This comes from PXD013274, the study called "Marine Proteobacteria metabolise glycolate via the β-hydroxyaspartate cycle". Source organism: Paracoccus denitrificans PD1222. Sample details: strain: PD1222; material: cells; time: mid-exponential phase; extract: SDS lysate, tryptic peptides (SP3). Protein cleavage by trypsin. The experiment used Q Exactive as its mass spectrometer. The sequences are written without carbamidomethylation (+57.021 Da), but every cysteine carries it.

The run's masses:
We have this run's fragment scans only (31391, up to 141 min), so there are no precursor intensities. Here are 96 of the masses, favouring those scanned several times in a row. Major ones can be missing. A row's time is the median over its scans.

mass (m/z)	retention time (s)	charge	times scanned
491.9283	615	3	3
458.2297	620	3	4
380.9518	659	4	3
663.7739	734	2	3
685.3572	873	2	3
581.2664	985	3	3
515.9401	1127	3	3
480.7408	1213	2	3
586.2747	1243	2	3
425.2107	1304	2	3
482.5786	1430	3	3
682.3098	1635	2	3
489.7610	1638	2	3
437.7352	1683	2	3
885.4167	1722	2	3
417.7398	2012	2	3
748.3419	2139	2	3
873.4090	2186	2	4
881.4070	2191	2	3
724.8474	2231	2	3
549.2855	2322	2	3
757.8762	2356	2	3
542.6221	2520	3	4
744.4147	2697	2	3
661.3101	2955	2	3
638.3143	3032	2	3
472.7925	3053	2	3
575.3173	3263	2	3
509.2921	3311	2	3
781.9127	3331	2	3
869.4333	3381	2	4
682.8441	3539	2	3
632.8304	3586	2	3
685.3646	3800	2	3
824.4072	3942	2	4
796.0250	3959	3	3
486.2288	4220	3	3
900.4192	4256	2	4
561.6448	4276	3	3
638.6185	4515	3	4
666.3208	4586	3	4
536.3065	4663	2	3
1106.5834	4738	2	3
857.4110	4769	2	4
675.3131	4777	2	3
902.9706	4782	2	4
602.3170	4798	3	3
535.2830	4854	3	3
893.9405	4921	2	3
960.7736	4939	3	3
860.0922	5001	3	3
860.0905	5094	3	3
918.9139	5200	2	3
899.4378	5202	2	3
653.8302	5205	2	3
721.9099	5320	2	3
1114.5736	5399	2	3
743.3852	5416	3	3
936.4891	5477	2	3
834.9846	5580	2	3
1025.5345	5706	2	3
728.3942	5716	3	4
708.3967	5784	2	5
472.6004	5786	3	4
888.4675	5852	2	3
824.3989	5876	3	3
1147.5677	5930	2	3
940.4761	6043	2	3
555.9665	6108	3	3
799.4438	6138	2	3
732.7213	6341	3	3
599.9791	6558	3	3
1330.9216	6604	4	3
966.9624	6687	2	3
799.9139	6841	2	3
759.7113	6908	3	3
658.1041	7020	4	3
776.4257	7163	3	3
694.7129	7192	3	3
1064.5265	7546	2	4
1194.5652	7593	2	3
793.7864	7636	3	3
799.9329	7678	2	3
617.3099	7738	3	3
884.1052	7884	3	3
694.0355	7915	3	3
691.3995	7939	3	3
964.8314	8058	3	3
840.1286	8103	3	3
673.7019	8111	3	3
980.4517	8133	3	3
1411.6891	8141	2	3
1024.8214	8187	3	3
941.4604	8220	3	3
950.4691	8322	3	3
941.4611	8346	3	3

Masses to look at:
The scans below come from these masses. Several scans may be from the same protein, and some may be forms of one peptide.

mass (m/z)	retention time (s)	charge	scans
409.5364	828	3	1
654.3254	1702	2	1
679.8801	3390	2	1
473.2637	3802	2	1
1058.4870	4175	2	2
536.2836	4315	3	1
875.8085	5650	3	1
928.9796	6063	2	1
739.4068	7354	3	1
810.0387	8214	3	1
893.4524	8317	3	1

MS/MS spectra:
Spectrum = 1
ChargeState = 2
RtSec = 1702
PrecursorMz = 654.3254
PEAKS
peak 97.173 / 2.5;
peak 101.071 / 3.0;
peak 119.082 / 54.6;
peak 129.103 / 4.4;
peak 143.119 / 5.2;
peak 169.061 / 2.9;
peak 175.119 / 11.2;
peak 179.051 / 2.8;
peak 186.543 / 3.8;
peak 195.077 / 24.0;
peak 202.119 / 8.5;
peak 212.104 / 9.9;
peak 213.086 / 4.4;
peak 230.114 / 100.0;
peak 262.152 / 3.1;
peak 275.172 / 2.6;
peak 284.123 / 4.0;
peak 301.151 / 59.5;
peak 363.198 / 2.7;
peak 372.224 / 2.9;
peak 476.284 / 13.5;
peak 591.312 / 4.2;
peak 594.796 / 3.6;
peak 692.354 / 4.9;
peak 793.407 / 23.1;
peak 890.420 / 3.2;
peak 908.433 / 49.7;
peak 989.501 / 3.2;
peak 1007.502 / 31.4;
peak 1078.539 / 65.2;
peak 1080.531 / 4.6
Candidate: TQAVDTTDLTSR 99%
Explained peaks: Imm-Q at 101.071; y1 at 175.119; a2 at 202.119; b2-H2O at 212.104; b2-NH3 at 213.086; b2 at 230.114; y2 at 262.152; b3-NH3 at 284.123; b3 at 301.151; y3 at 363.198; y4 at 476.284; y5 at 591.312; y11-H2O++ at 594.796; y6 at 692.354; y7 at 793.407; y8-H2O at 890.420; y8 at 908.433; y9 at 1007.502; y10 at 1078.539

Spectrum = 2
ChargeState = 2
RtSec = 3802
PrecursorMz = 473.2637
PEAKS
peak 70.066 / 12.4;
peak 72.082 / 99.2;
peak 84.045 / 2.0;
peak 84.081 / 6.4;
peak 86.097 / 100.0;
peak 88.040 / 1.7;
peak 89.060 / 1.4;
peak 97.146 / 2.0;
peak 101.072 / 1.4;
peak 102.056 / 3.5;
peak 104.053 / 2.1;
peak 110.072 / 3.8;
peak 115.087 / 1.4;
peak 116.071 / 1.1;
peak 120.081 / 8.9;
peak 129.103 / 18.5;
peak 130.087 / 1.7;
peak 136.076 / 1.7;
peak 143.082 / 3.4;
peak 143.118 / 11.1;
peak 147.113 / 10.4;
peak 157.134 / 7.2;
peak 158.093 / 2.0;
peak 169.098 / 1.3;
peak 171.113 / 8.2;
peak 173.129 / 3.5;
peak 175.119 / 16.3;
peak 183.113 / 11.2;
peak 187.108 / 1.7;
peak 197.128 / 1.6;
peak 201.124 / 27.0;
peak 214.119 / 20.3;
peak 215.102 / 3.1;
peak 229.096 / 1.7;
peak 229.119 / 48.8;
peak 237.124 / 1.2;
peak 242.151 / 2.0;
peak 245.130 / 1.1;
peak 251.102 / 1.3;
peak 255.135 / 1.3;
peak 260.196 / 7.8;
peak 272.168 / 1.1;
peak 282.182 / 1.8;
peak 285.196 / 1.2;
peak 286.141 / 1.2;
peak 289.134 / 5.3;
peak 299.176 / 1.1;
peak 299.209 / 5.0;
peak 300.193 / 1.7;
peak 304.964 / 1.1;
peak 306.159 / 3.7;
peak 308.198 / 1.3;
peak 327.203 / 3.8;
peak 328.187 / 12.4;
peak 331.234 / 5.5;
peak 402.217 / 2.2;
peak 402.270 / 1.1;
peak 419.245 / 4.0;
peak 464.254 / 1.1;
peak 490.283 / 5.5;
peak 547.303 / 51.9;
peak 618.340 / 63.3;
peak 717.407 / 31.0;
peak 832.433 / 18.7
Candidate: LDVAGALMR 99%
Explained peaks: Imm-V at 72.082; Imm-L/I at 86.097; Imm-D at 88.040; Imm-M at 104.053; internal-VA-CO at 143.118; y1-NH3 at 158.093; internal-VA at 171.113; y1 at 175.119; internal-DV-CO at 187.108; a2 at 201.124; internal-DV at 215.102; b2 at 229.119; internal-GAL at 242.151; internal-LM at 245.130; internal-DVA at 286.141; y2-NH3 at 289.134; a3 at 300.193; y2 at 306.159; b3 at 328.187; y3-NH3 at 402.217; y3 at 419.245; p-H2O++ at 464.254; y4 at 490.283; y5 at 547.303; y6 at 618.340; y7 at 717.407; y8 at 832.433

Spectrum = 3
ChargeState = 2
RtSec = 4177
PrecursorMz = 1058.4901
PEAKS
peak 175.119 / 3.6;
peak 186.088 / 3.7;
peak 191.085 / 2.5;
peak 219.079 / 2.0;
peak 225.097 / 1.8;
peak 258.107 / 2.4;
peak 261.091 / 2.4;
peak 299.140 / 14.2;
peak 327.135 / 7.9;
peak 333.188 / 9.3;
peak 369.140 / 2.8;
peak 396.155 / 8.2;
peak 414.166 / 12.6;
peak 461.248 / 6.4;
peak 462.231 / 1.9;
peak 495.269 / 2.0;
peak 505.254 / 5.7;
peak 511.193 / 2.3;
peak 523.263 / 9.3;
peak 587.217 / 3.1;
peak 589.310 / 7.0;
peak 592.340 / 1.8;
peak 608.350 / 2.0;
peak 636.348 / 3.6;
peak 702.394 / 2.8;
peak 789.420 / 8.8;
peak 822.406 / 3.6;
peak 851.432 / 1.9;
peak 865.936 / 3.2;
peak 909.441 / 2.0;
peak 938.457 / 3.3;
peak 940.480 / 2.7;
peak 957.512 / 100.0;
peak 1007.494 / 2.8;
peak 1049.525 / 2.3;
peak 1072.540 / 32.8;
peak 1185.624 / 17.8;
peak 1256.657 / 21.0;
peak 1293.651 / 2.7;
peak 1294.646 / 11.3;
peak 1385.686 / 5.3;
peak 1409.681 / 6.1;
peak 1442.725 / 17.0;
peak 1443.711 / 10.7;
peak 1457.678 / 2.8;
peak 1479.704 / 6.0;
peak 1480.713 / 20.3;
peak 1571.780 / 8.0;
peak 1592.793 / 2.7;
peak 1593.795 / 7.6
Candidate: YYSMEGEALDPASLQQGTR 99%
Explained peaks: y1 at 175.119; internal-QG at 186.088; internal-SM-CO at 191.085; internal-SM at 219.079; internal-GEA at 258.107; internal-ME at 261.091; a2 at 299.140; b2 at 327.135; y3 at 333.188; b3-H2O at 396.155; b3 at 414.166; y4 at 461.248; y5 at 589.310; y6 at 702.394; y7 at 789.420; y9-NH3 at 940.480; y9 at 957.512; y10 at 1072.540; y11 at 1185.624; y12 at 1256.657; y14 at 1442.725; y15 at 1571.780

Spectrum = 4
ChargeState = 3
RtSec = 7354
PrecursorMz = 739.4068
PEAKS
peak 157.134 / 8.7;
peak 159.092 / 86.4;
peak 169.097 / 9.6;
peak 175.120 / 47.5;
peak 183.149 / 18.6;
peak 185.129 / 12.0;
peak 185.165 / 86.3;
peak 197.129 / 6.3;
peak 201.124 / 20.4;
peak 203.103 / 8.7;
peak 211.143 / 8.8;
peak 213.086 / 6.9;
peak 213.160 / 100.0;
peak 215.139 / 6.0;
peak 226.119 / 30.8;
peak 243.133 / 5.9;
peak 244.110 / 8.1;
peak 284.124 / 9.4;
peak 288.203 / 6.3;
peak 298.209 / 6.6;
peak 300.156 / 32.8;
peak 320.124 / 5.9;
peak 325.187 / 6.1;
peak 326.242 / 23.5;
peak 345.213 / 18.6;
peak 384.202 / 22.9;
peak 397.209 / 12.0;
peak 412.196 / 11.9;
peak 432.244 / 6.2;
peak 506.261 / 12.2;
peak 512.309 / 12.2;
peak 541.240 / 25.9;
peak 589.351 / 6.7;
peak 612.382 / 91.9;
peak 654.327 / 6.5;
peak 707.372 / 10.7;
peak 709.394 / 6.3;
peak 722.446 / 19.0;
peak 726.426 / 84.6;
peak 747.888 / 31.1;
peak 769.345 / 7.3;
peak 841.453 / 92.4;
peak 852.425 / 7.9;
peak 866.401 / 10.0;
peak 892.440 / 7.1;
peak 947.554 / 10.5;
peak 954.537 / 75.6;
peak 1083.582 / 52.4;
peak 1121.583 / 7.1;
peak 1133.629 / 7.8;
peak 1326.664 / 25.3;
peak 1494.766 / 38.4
Candidate: LVIADPLPAGWEIDNPNLLR 99%
Explained peaks: internal-IA-CO at 157.134; Imm-W at 159.092; internal-PA at 169.097; y1 at 175.120; internal-PL-CO at 183.149; internal-IA at 185.129; a2 at 185.165; internal-PL at 211.143; internal-DP at 213.086; b2 at 213.160; internal-EI-CO at 215.139; internal-PAG at 226.119; internal-EI at 243.133; internal-GW at 244.110; internal-ADP at 284.124; y2 at 288.203; internal-IAD at 300.156; internal-PNL at 325.187; b3 at 326.242; internal-IADP at 397.209; internal-PAGW at 412.196; b5 at 512.309; internal-PAGWE at 541.240; y5 at 612.382; internal-PAGWEI at 654.327; y6-NH3 at 709.394; b7 at 722.446; y6 at 726.426; y13++ at 747.888; y7 at 841.453; b10 at 947.554; y8 at 954.537; y9 at 1083.582; b11 at 1133.629; y11 at 1326.664; y13 at 1494.766

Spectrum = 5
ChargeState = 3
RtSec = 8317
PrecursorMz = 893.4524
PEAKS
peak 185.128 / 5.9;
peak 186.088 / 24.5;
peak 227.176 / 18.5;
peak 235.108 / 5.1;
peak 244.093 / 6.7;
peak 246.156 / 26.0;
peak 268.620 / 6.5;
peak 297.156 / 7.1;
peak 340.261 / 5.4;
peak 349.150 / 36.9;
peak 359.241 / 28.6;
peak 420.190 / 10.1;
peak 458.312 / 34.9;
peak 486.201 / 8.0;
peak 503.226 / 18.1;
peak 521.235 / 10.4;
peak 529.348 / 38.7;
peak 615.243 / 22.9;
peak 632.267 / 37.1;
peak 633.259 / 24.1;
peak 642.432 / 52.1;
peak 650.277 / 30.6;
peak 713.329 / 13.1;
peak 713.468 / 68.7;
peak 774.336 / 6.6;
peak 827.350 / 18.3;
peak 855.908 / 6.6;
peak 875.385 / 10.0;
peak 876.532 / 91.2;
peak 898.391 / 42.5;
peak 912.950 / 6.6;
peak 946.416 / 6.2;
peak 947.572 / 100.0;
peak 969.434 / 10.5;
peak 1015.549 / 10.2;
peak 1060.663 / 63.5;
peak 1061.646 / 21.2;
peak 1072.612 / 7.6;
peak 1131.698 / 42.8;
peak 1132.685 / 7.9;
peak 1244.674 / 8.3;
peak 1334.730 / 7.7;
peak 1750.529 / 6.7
Candidate: ANYATEPGAASAEENAALAYALAVLAR 99%
Explained peaks: internal-AL at 185.128; b2 at 186.088; internal-YA at 235.108; internal-EN at 244.093; y2 at 246.156; internal-PGAA at 297.156; b3 at 349.150; y3 at 359.241; b4 at 420.190; y4 at 458.312; b5-H2O at 503.226; b5 at 521.235; y5 at 529.348; b6-H2O at 632.267; b6-NH3 at 633.259; y6 at 642.432; b6 at 650.277; y7 at 713.468; b9 at 875.385; y8 at 876.532; b10 at 946.416; y9 at 947.572; y10 at 1060.663; y11 at 1131.698

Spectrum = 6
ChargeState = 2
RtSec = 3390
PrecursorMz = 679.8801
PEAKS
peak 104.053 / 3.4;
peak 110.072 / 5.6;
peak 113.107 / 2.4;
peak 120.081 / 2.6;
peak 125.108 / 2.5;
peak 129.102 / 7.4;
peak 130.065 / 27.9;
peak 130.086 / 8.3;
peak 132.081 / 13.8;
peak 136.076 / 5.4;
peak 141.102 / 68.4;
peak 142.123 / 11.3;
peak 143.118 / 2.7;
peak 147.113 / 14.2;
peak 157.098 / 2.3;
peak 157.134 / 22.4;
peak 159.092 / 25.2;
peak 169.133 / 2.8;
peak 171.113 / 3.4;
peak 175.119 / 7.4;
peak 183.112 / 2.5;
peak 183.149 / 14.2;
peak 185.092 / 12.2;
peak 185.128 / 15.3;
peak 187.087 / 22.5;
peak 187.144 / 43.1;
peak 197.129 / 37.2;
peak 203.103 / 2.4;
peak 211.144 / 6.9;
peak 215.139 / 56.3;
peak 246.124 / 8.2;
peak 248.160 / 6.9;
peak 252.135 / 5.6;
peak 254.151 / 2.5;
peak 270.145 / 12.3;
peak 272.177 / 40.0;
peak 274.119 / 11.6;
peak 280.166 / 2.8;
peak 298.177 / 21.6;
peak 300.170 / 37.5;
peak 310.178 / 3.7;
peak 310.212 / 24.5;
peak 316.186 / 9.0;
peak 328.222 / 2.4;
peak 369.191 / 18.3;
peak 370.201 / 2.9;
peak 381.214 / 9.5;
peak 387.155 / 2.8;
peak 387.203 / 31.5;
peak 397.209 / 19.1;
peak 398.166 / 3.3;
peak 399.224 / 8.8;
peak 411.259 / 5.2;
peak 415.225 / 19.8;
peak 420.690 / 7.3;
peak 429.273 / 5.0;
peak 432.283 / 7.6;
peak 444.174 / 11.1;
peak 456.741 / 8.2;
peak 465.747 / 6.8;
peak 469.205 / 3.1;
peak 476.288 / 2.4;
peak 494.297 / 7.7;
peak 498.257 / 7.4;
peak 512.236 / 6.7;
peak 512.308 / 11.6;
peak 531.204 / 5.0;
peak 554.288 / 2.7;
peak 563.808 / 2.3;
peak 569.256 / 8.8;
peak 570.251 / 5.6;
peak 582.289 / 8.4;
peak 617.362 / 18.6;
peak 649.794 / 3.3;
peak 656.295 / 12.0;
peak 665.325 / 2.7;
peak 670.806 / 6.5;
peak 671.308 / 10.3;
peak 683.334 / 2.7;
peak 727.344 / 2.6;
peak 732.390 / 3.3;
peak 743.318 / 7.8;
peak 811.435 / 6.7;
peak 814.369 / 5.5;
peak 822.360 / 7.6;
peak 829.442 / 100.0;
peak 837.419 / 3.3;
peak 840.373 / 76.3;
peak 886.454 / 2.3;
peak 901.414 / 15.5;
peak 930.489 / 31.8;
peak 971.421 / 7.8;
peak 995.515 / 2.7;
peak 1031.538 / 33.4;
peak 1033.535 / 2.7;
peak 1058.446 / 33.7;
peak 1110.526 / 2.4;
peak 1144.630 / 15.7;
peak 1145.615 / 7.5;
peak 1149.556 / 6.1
Candidate: LTLTTPDGQALTK 99%
Explained peaks: y1-H2O at 129.102; y1-NH3 at 130.086; y1 at 147.113; a2 at 187.144; b2-H2O at 197.129; b2 at 215.139; y2 at 248.160; internal-TLT-H2O at 298.177; b3-H2O at 310.212; internal-TLT at 316.186; b3 at 328.222; internal-PDGQ at 398.166; b4-H2O at 411.259; y8++ at 415.225; b4 at 429.273; y4 at 432.283; y9-H2O++ at 456.741; y9++ at 465.747; internal-PDGQA at 469.205; b5-H2O at 512.308; y11-H2O++ at 563.808; internal-PDGQAL at 582.289; y6 at 617.362; y7 at 732.390; y8-H2O at 811.435; y8 at 829.442; y9 at 930.489; y10 at 1031.538; y11 at 1144.630

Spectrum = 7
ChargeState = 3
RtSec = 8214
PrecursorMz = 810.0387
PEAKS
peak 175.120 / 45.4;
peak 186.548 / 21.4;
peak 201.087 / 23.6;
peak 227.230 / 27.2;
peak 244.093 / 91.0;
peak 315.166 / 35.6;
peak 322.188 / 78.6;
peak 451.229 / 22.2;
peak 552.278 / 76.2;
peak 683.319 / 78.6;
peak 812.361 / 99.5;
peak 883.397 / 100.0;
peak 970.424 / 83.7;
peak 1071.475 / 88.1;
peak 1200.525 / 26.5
Candidate: AGDVSALDWLEAETSAEMTEFR 99%
Explained peaks: y1 at 175.120; internal-EA at 201.087; b3 at 244.093; y2 at 322.188; y3 at 451.229; y4 at 552.278; y5 at 683.319; y6 at 812.361; y7 at 883.397; y8 at 970.424; y9 at 1071.475; y10 at 1200.525

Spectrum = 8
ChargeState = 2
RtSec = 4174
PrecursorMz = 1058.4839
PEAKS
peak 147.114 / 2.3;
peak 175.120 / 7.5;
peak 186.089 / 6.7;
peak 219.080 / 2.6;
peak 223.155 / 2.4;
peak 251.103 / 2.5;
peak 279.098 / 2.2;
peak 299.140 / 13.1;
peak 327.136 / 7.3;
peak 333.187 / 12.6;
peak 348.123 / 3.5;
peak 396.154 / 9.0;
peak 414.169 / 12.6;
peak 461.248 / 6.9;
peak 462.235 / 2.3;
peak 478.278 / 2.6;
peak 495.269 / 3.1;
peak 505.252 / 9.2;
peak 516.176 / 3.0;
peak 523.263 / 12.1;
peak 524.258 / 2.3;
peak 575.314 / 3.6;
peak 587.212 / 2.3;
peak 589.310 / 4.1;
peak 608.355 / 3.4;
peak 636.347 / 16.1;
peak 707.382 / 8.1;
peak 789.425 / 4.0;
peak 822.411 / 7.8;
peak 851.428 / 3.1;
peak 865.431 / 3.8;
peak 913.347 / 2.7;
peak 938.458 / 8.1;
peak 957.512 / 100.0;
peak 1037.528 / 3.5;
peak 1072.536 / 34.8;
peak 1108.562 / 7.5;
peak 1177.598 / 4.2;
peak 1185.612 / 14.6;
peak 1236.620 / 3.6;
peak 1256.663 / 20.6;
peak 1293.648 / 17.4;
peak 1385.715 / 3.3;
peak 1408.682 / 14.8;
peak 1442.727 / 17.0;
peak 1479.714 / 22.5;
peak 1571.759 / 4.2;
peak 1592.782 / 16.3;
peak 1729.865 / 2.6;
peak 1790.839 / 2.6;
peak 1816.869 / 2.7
The same precursor as scan 3 and at about the same time. Shared peaks include scan 3's y5, y7, y9, y10, y11, y12, y14 and y15.
Candidate: YYSMEGEALDPASLQQGTR 99%
Explained peaks: y1 at 175.120; internal-QG at 186.089; internal-SM at 219.080; internal-YS at 251.103; a2 at 299.140; b2 at 327.136; y3 at 333.187; internal-SME at 348.123; b3-H2O at 396.154; b3 at 414.169; y4 at 461.248; y5 at 589.310; y7 at 789.425; b8-H2O at 913.347; y9 at 957.512; y10 at 1072.536; y11 at 1185.612; y12 at 1256.663; y13 at 1385.715; y14 at 1442.727; y15 at 1571.759

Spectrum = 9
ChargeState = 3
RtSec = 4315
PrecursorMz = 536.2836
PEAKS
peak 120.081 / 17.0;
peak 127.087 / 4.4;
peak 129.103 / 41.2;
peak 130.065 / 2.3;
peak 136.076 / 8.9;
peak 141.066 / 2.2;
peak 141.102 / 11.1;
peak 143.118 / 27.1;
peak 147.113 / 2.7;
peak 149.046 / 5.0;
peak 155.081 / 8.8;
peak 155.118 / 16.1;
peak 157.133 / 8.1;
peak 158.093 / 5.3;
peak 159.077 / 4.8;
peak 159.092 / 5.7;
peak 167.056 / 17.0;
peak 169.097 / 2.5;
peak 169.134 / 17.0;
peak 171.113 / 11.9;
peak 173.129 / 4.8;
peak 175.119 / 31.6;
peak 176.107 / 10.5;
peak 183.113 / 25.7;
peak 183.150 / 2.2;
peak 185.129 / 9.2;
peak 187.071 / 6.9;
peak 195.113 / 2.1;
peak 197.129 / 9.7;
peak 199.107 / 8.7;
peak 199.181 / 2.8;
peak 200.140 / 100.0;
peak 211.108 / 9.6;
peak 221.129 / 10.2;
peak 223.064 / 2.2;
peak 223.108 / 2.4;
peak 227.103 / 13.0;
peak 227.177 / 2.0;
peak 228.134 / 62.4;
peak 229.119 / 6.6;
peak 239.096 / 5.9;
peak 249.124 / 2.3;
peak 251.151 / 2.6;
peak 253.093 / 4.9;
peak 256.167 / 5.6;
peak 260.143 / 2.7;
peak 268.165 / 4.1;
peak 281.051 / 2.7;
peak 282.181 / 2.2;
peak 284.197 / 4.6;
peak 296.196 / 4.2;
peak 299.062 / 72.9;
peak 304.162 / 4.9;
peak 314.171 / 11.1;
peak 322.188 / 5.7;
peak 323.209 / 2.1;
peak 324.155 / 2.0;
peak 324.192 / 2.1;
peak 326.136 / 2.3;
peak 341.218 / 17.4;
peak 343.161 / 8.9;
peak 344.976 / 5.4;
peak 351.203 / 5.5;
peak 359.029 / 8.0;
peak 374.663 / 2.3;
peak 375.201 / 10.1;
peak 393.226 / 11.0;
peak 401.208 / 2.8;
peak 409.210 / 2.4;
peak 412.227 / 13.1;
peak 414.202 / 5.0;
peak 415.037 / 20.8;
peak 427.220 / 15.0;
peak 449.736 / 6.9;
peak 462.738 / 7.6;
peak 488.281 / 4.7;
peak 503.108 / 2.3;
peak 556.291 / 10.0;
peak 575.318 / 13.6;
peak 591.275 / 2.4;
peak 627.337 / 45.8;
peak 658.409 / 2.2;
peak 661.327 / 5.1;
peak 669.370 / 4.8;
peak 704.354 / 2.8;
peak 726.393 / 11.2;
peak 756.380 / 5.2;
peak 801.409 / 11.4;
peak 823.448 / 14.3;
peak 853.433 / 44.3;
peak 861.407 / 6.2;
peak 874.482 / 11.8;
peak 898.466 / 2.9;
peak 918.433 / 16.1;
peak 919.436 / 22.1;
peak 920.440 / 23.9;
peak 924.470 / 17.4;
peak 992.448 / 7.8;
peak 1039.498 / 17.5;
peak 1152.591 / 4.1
Candidate: NLLNLDAPEPHAFR 99%
Explained peaks: Imm-F at 120.081; y1-NH3 at 158.093; y1 at 175.119; a2 at 200.140; b2-NH3 at 211.108; b2 at 228.134; y5++ at 314.171; y2 at 322.188; b3-H2O at 323.209; internal-PEP at 324.155; b3-NH3 at 324.192; b3 at 341.218; internal-NLD at 343.161; y3 at 393.226; internal-NLDA at 414.202; y7++ at 427.220; y8++ at 462.738; y5 at 627.337; y6 at 756.380; y7 at 853.433; y8 at 924.470; y9 at 1039.498; y10 at 1152.591

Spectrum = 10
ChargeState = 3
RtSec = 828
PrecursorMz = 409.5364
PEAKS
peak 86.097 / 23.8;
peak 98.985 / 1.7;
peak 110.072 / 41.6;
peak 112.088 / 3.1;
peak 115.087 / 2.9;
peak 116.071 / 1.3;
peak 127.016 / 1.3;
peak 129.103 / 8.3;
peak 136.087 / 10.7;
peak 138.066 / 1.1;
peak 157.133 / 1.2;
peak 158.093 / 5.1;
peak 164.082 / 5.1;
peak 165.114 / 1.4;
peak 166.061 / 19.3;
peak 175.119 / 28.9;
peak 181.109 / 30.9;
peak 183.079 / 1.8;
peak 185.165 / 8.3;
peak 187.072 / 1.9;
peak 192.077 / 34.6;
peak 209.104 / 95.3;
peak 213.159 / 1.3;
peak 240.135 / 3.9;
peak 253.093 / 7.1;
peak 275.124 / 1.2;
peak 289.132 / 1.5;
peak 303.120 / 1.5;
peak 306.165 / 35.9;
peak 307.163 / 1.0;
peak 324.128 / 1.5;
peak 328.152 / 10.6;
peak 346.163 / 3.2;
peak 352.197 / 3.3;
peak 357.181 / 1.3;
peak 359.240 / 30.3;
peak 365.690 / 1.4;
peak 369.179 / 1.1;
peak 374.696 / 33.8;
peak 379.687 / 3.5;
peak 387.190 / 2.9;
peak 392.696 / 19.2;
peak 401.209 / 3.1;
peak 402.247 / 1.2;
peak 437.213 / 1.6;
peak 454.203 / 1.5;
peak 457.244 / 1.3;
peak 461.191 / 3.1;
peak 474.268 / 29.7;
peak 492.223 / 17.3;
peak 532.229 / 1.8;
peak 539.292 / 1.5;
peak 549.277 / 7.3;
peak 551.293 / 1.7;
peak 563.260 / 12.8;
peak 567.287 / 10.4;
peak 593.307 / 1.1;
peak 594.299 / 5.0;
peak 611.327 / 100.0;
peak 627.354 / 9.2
Candidate: LTHASGPAGEMR 99%
Explained peaks: Imm-L/I at 86.097; Imm-H at 110.072; Imm-R-NH3 at 112.088; y1-NH3 at 158.093; y1 at 175.119; internal-HA-CO at 181.109; internal-GE at 187.072; internal-HA at 209.104; y2-NH3 at 289.132; b3 at 352.197; y4 at 492.223; a6 at 539.292; b6-H2O at 549.277; y5 at 563.260; b6 at 567.287

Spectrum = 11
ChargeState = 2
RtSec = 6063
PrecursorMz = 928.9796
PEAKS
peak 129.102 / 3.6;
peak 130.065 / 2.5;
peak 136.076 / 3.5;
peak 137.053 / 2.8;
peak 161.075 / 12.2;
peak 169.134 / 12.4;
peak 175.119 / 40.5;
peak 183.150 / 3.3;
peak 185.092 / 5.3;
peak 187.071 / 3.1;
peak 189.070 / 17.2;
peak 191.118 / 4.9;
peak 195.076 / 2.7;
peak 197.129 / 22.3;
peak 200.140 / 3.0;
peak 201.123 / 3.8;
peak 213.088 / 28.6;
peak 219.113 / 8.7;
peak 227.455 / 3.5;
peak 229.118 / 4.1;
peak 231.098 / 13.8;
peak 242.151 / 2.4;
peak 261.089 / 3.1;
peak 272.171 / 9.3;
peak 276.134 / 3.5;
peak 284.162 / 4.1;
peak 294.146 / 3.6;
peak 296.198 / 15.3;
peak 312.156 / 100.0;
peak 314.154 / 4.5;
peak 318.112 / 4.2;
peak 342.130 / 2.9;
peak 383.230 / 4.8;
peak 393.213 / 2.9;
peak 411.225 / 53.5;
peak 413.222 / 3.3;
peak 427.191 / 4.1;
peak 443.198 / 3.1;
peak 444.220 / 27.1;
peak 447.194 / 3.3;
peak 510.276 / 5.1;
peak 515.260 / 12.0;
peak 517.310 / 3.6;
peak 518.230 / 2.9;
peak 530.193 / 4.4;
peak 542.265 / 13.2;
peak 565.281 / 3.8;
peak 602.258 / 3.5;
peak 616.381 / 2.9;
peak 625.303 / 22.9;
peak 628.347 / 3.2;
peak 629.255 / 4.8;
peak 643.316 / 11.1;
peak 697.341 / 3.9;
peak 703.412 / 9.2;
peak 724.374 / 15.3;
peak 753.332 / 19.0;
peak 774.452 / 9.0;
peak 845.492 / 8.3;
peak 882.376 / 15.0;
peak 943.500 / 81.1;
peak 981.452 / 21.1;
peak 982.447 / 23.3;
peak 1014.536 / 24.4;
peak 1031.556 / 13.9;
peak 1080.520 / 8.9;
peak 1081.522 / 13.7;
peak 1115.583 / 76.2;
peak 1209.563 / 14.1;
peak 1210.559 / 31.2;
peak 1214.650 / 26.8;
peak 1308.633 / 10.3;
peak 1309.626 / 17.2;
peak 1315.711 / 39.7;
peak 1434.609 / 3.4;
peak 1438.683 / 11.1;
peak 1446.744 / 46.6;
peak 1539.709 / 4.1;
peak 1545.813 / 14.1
Candidate: DPVVMTVTAPAFLAPGDR 99%
Explained peaks: internal-PV-CO at 169.134; y1 at 175.119; a2 at 185.092; internal-AF-CO at 191.118; b2-H2O at 195.076; internal-PV at 197.129; internal-TV at 201.123; b2 at 213.088; internal-AF at 219.113; a3 at 284.162; b3-H2O at 294.146; internal-PVV at 296.198; b3 at 312.156; a4 at 383.230; b4-H2O at 393.213; b4 at 411.225; y4-NH3 at 427.191; y4 at 444.220; y5 at 515.260; b5 at 542.265; b6-H2O at 625.303; y6 at 628.347; b6 at 643.316; b7-H2O at 724.374; y9 at 943.500; y10 at 1014.536; y11 at 1115.583; y12 at 1214.650; y13 at 1315.711; y14 at 1446.744; y15 at 1545.813
Probable co-eluting peptide: GMETEVEVVEGMQFDR, 2+, precursor 928.41. Ions: b2 at 189.070; b3 at 318.112; y6 at 753.332; y7 at 882.376; y8 at 981.452; y9 at 1080.520; y10 at 1209.563; y11 at 1308.633

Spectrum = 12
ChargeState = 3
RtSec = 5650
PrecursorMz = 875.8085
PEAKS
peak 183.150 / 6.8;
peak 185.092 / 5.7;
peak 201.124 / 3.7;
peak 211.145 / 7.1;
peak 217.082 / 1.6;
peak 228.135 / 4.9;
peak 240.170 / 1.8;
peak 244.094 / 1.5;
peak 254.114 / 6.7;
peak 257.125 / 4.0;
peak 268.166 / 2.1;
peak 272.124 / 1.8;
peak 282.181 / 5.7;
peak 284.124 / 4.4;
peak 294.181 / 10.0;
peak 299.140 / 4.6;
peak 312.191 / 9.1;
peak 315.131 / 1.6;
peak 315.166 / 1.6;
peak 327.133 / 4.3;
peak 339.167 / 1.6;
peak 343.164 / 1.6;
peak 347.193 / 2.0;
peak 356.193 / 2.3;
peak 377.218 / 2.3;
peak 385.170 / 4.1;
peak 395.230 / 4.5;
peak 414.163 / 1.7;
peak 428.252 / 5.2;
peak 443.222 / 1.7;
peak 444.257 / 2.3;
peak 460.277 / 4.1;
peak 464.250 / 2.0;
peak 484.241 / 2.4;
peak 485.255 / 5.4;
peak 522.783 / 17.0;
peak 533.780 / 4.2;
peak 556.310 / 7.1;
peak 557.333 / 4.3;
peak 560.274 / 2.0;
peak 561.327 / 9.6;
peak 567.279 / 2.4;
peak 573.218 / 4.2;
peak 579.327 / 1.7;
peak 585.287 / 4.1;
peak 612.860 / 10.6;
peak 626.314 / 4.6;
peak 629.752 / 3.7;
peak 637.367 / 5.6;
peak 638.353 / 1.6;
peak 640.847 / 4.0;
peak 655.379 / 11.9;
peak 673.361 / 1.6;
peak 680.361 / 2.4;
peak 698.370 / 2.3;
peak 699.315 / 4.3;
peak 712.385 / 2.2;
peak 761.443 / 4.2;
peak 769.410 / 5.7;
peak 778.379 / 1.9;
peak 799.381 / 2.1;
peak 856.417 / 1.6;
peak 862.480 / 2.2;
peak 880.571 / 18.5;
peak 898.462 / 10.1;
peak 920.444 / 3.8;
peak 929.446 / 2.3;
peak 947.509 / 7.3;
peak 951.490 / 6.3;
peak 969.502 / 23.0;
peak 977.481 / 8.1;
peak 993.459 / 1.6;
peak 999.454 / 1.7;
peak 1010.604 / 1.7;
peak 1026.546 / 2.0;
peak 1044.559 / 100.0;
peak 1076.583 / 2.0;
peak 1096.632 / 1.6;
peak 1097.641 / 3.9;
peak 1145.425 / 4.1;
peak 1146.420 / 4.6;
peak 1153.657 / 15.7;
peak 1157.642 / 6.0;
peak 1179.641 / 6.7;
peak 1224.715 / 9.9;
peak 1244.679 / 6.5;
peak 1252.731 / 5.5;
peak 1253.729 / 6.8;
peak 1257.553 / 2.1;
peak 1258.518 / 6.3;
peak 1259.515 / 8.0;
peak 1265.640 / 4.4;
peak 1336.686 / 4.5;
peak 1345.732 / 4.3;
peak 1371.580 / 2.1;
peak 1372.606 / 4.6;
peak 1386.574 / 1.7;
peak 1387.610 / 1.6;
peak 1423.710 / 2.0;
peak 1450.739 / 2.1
Candidate: LSVQQVGGEAPLTTSLPADTVTLAEK 99%
Explained peaks: internal-PL-CO at 183.150; b2 at 201.124; internal-PL at 211.145; internal-DT at 217.082; internal-VQ at 228.135; internal-GGE at 244.094; internal-QQ at 257.125; b3-H2O at 282.181; internal-PAD at 284.124; internal-PLT-H2O at 294.181; internal-PLT at 312.191; internal-GGEA at 315.131; internal-SVQ at 315.166; internal-VGGE at 343.164; y3 at 347.193; internal-VQQ at 356.193; internal-PADT at 385.170; b4 at 428.252; y4 at 460.277; internal-PADTV at 484.241; y10++ at 522.783; b5 at 556.310; y5 at 561.327; y11++ at 579.327; internal-PADTVT at 585.287; b6-H2O at 637.367; b6-NH3 at 638.353; b6 at 655.379; y13++ at 673.361; y7 at 761.443; b9 at 898.462; y9 at 947.509; b10-H2O at 951.490; b10 at 969.502; y10-H2O at 1026.546; y10 at 1044.559; y11 at 1157.642; b12 at 1179.641; y12 at 1244.679; y13 at 1345.732
Probable co-eluting peptide: GGHATEDTCTDLLVGSEPLILTAPR, 3+, precursor 875.11. Ions: y4 at 444.257; y10 at 1096.632; b11 at 1145.425; y11 at 1153.657; y12 at 1252.731; b13 at 1371.580

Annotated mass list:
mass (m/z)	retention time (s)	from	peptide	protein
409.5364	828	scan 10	LTHASGPAGEMR	Alpha-2-macroglobulin domain protein (A1B4L0)
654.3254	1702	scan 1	TQAVDTTDLTSR	Alpha-2-macroglobulin domain protein (A1B4L0)
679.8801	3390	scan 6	LTLTTPDGQALTK	Alpha-2-macroglobulin domain protein (A1B4L0)
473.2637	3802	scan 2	LDVAGALMR	Alpha-2-macroglobulin domain protein (A1B4L0)
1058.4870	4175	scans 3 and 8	YYSMEGEALDPASLQQGTR	Alpha-2-macroglobulin domain protein (A1B4L0)
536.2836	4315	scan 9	NLLNLDAPEPHAFR	Alpha-2-macroglobulin domain protein (A1B4L0)
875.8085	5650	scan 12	LSVQQVGGEAPLTTSLPADTVTLAEK	Alpha-2-macroglobulin domain protein (A1B4L0)
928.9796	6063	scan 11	DPVVMTVTAPAFLAPGDR	Alpha-2-macroglobulin domain protein (A1B4L0)
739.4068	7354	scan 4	LVIADPLPAGWEIDNPNLLR	Alpha-2-macroglobulin domain protein (A1B4L0)
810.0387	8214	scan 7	AGDVSALDWLEAETSAEMTEFR	Alpha-2-macroglobulin domain protein (A1B4L0)
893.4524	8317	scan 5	ANYATEPGAASAEENAALAYALAVLAR	Alpha-2-macroglobulin domain protein (A1B4L0)

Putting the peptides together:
- Scans 1, 2, 3, 4, 5, 6, 7, 8, 9, 10, 11 and 12: 11 peptides of Alpha-2-macroglobulin domain protein (Pden_2364, A1B4L0). These scans cover residues 1225-1242, 1249-1286, 1308-1320, 1373-1381, 1484-1510, 1561-1574, 1596-1607, 1699-1717 and 1734-1775 of its 1833 residues.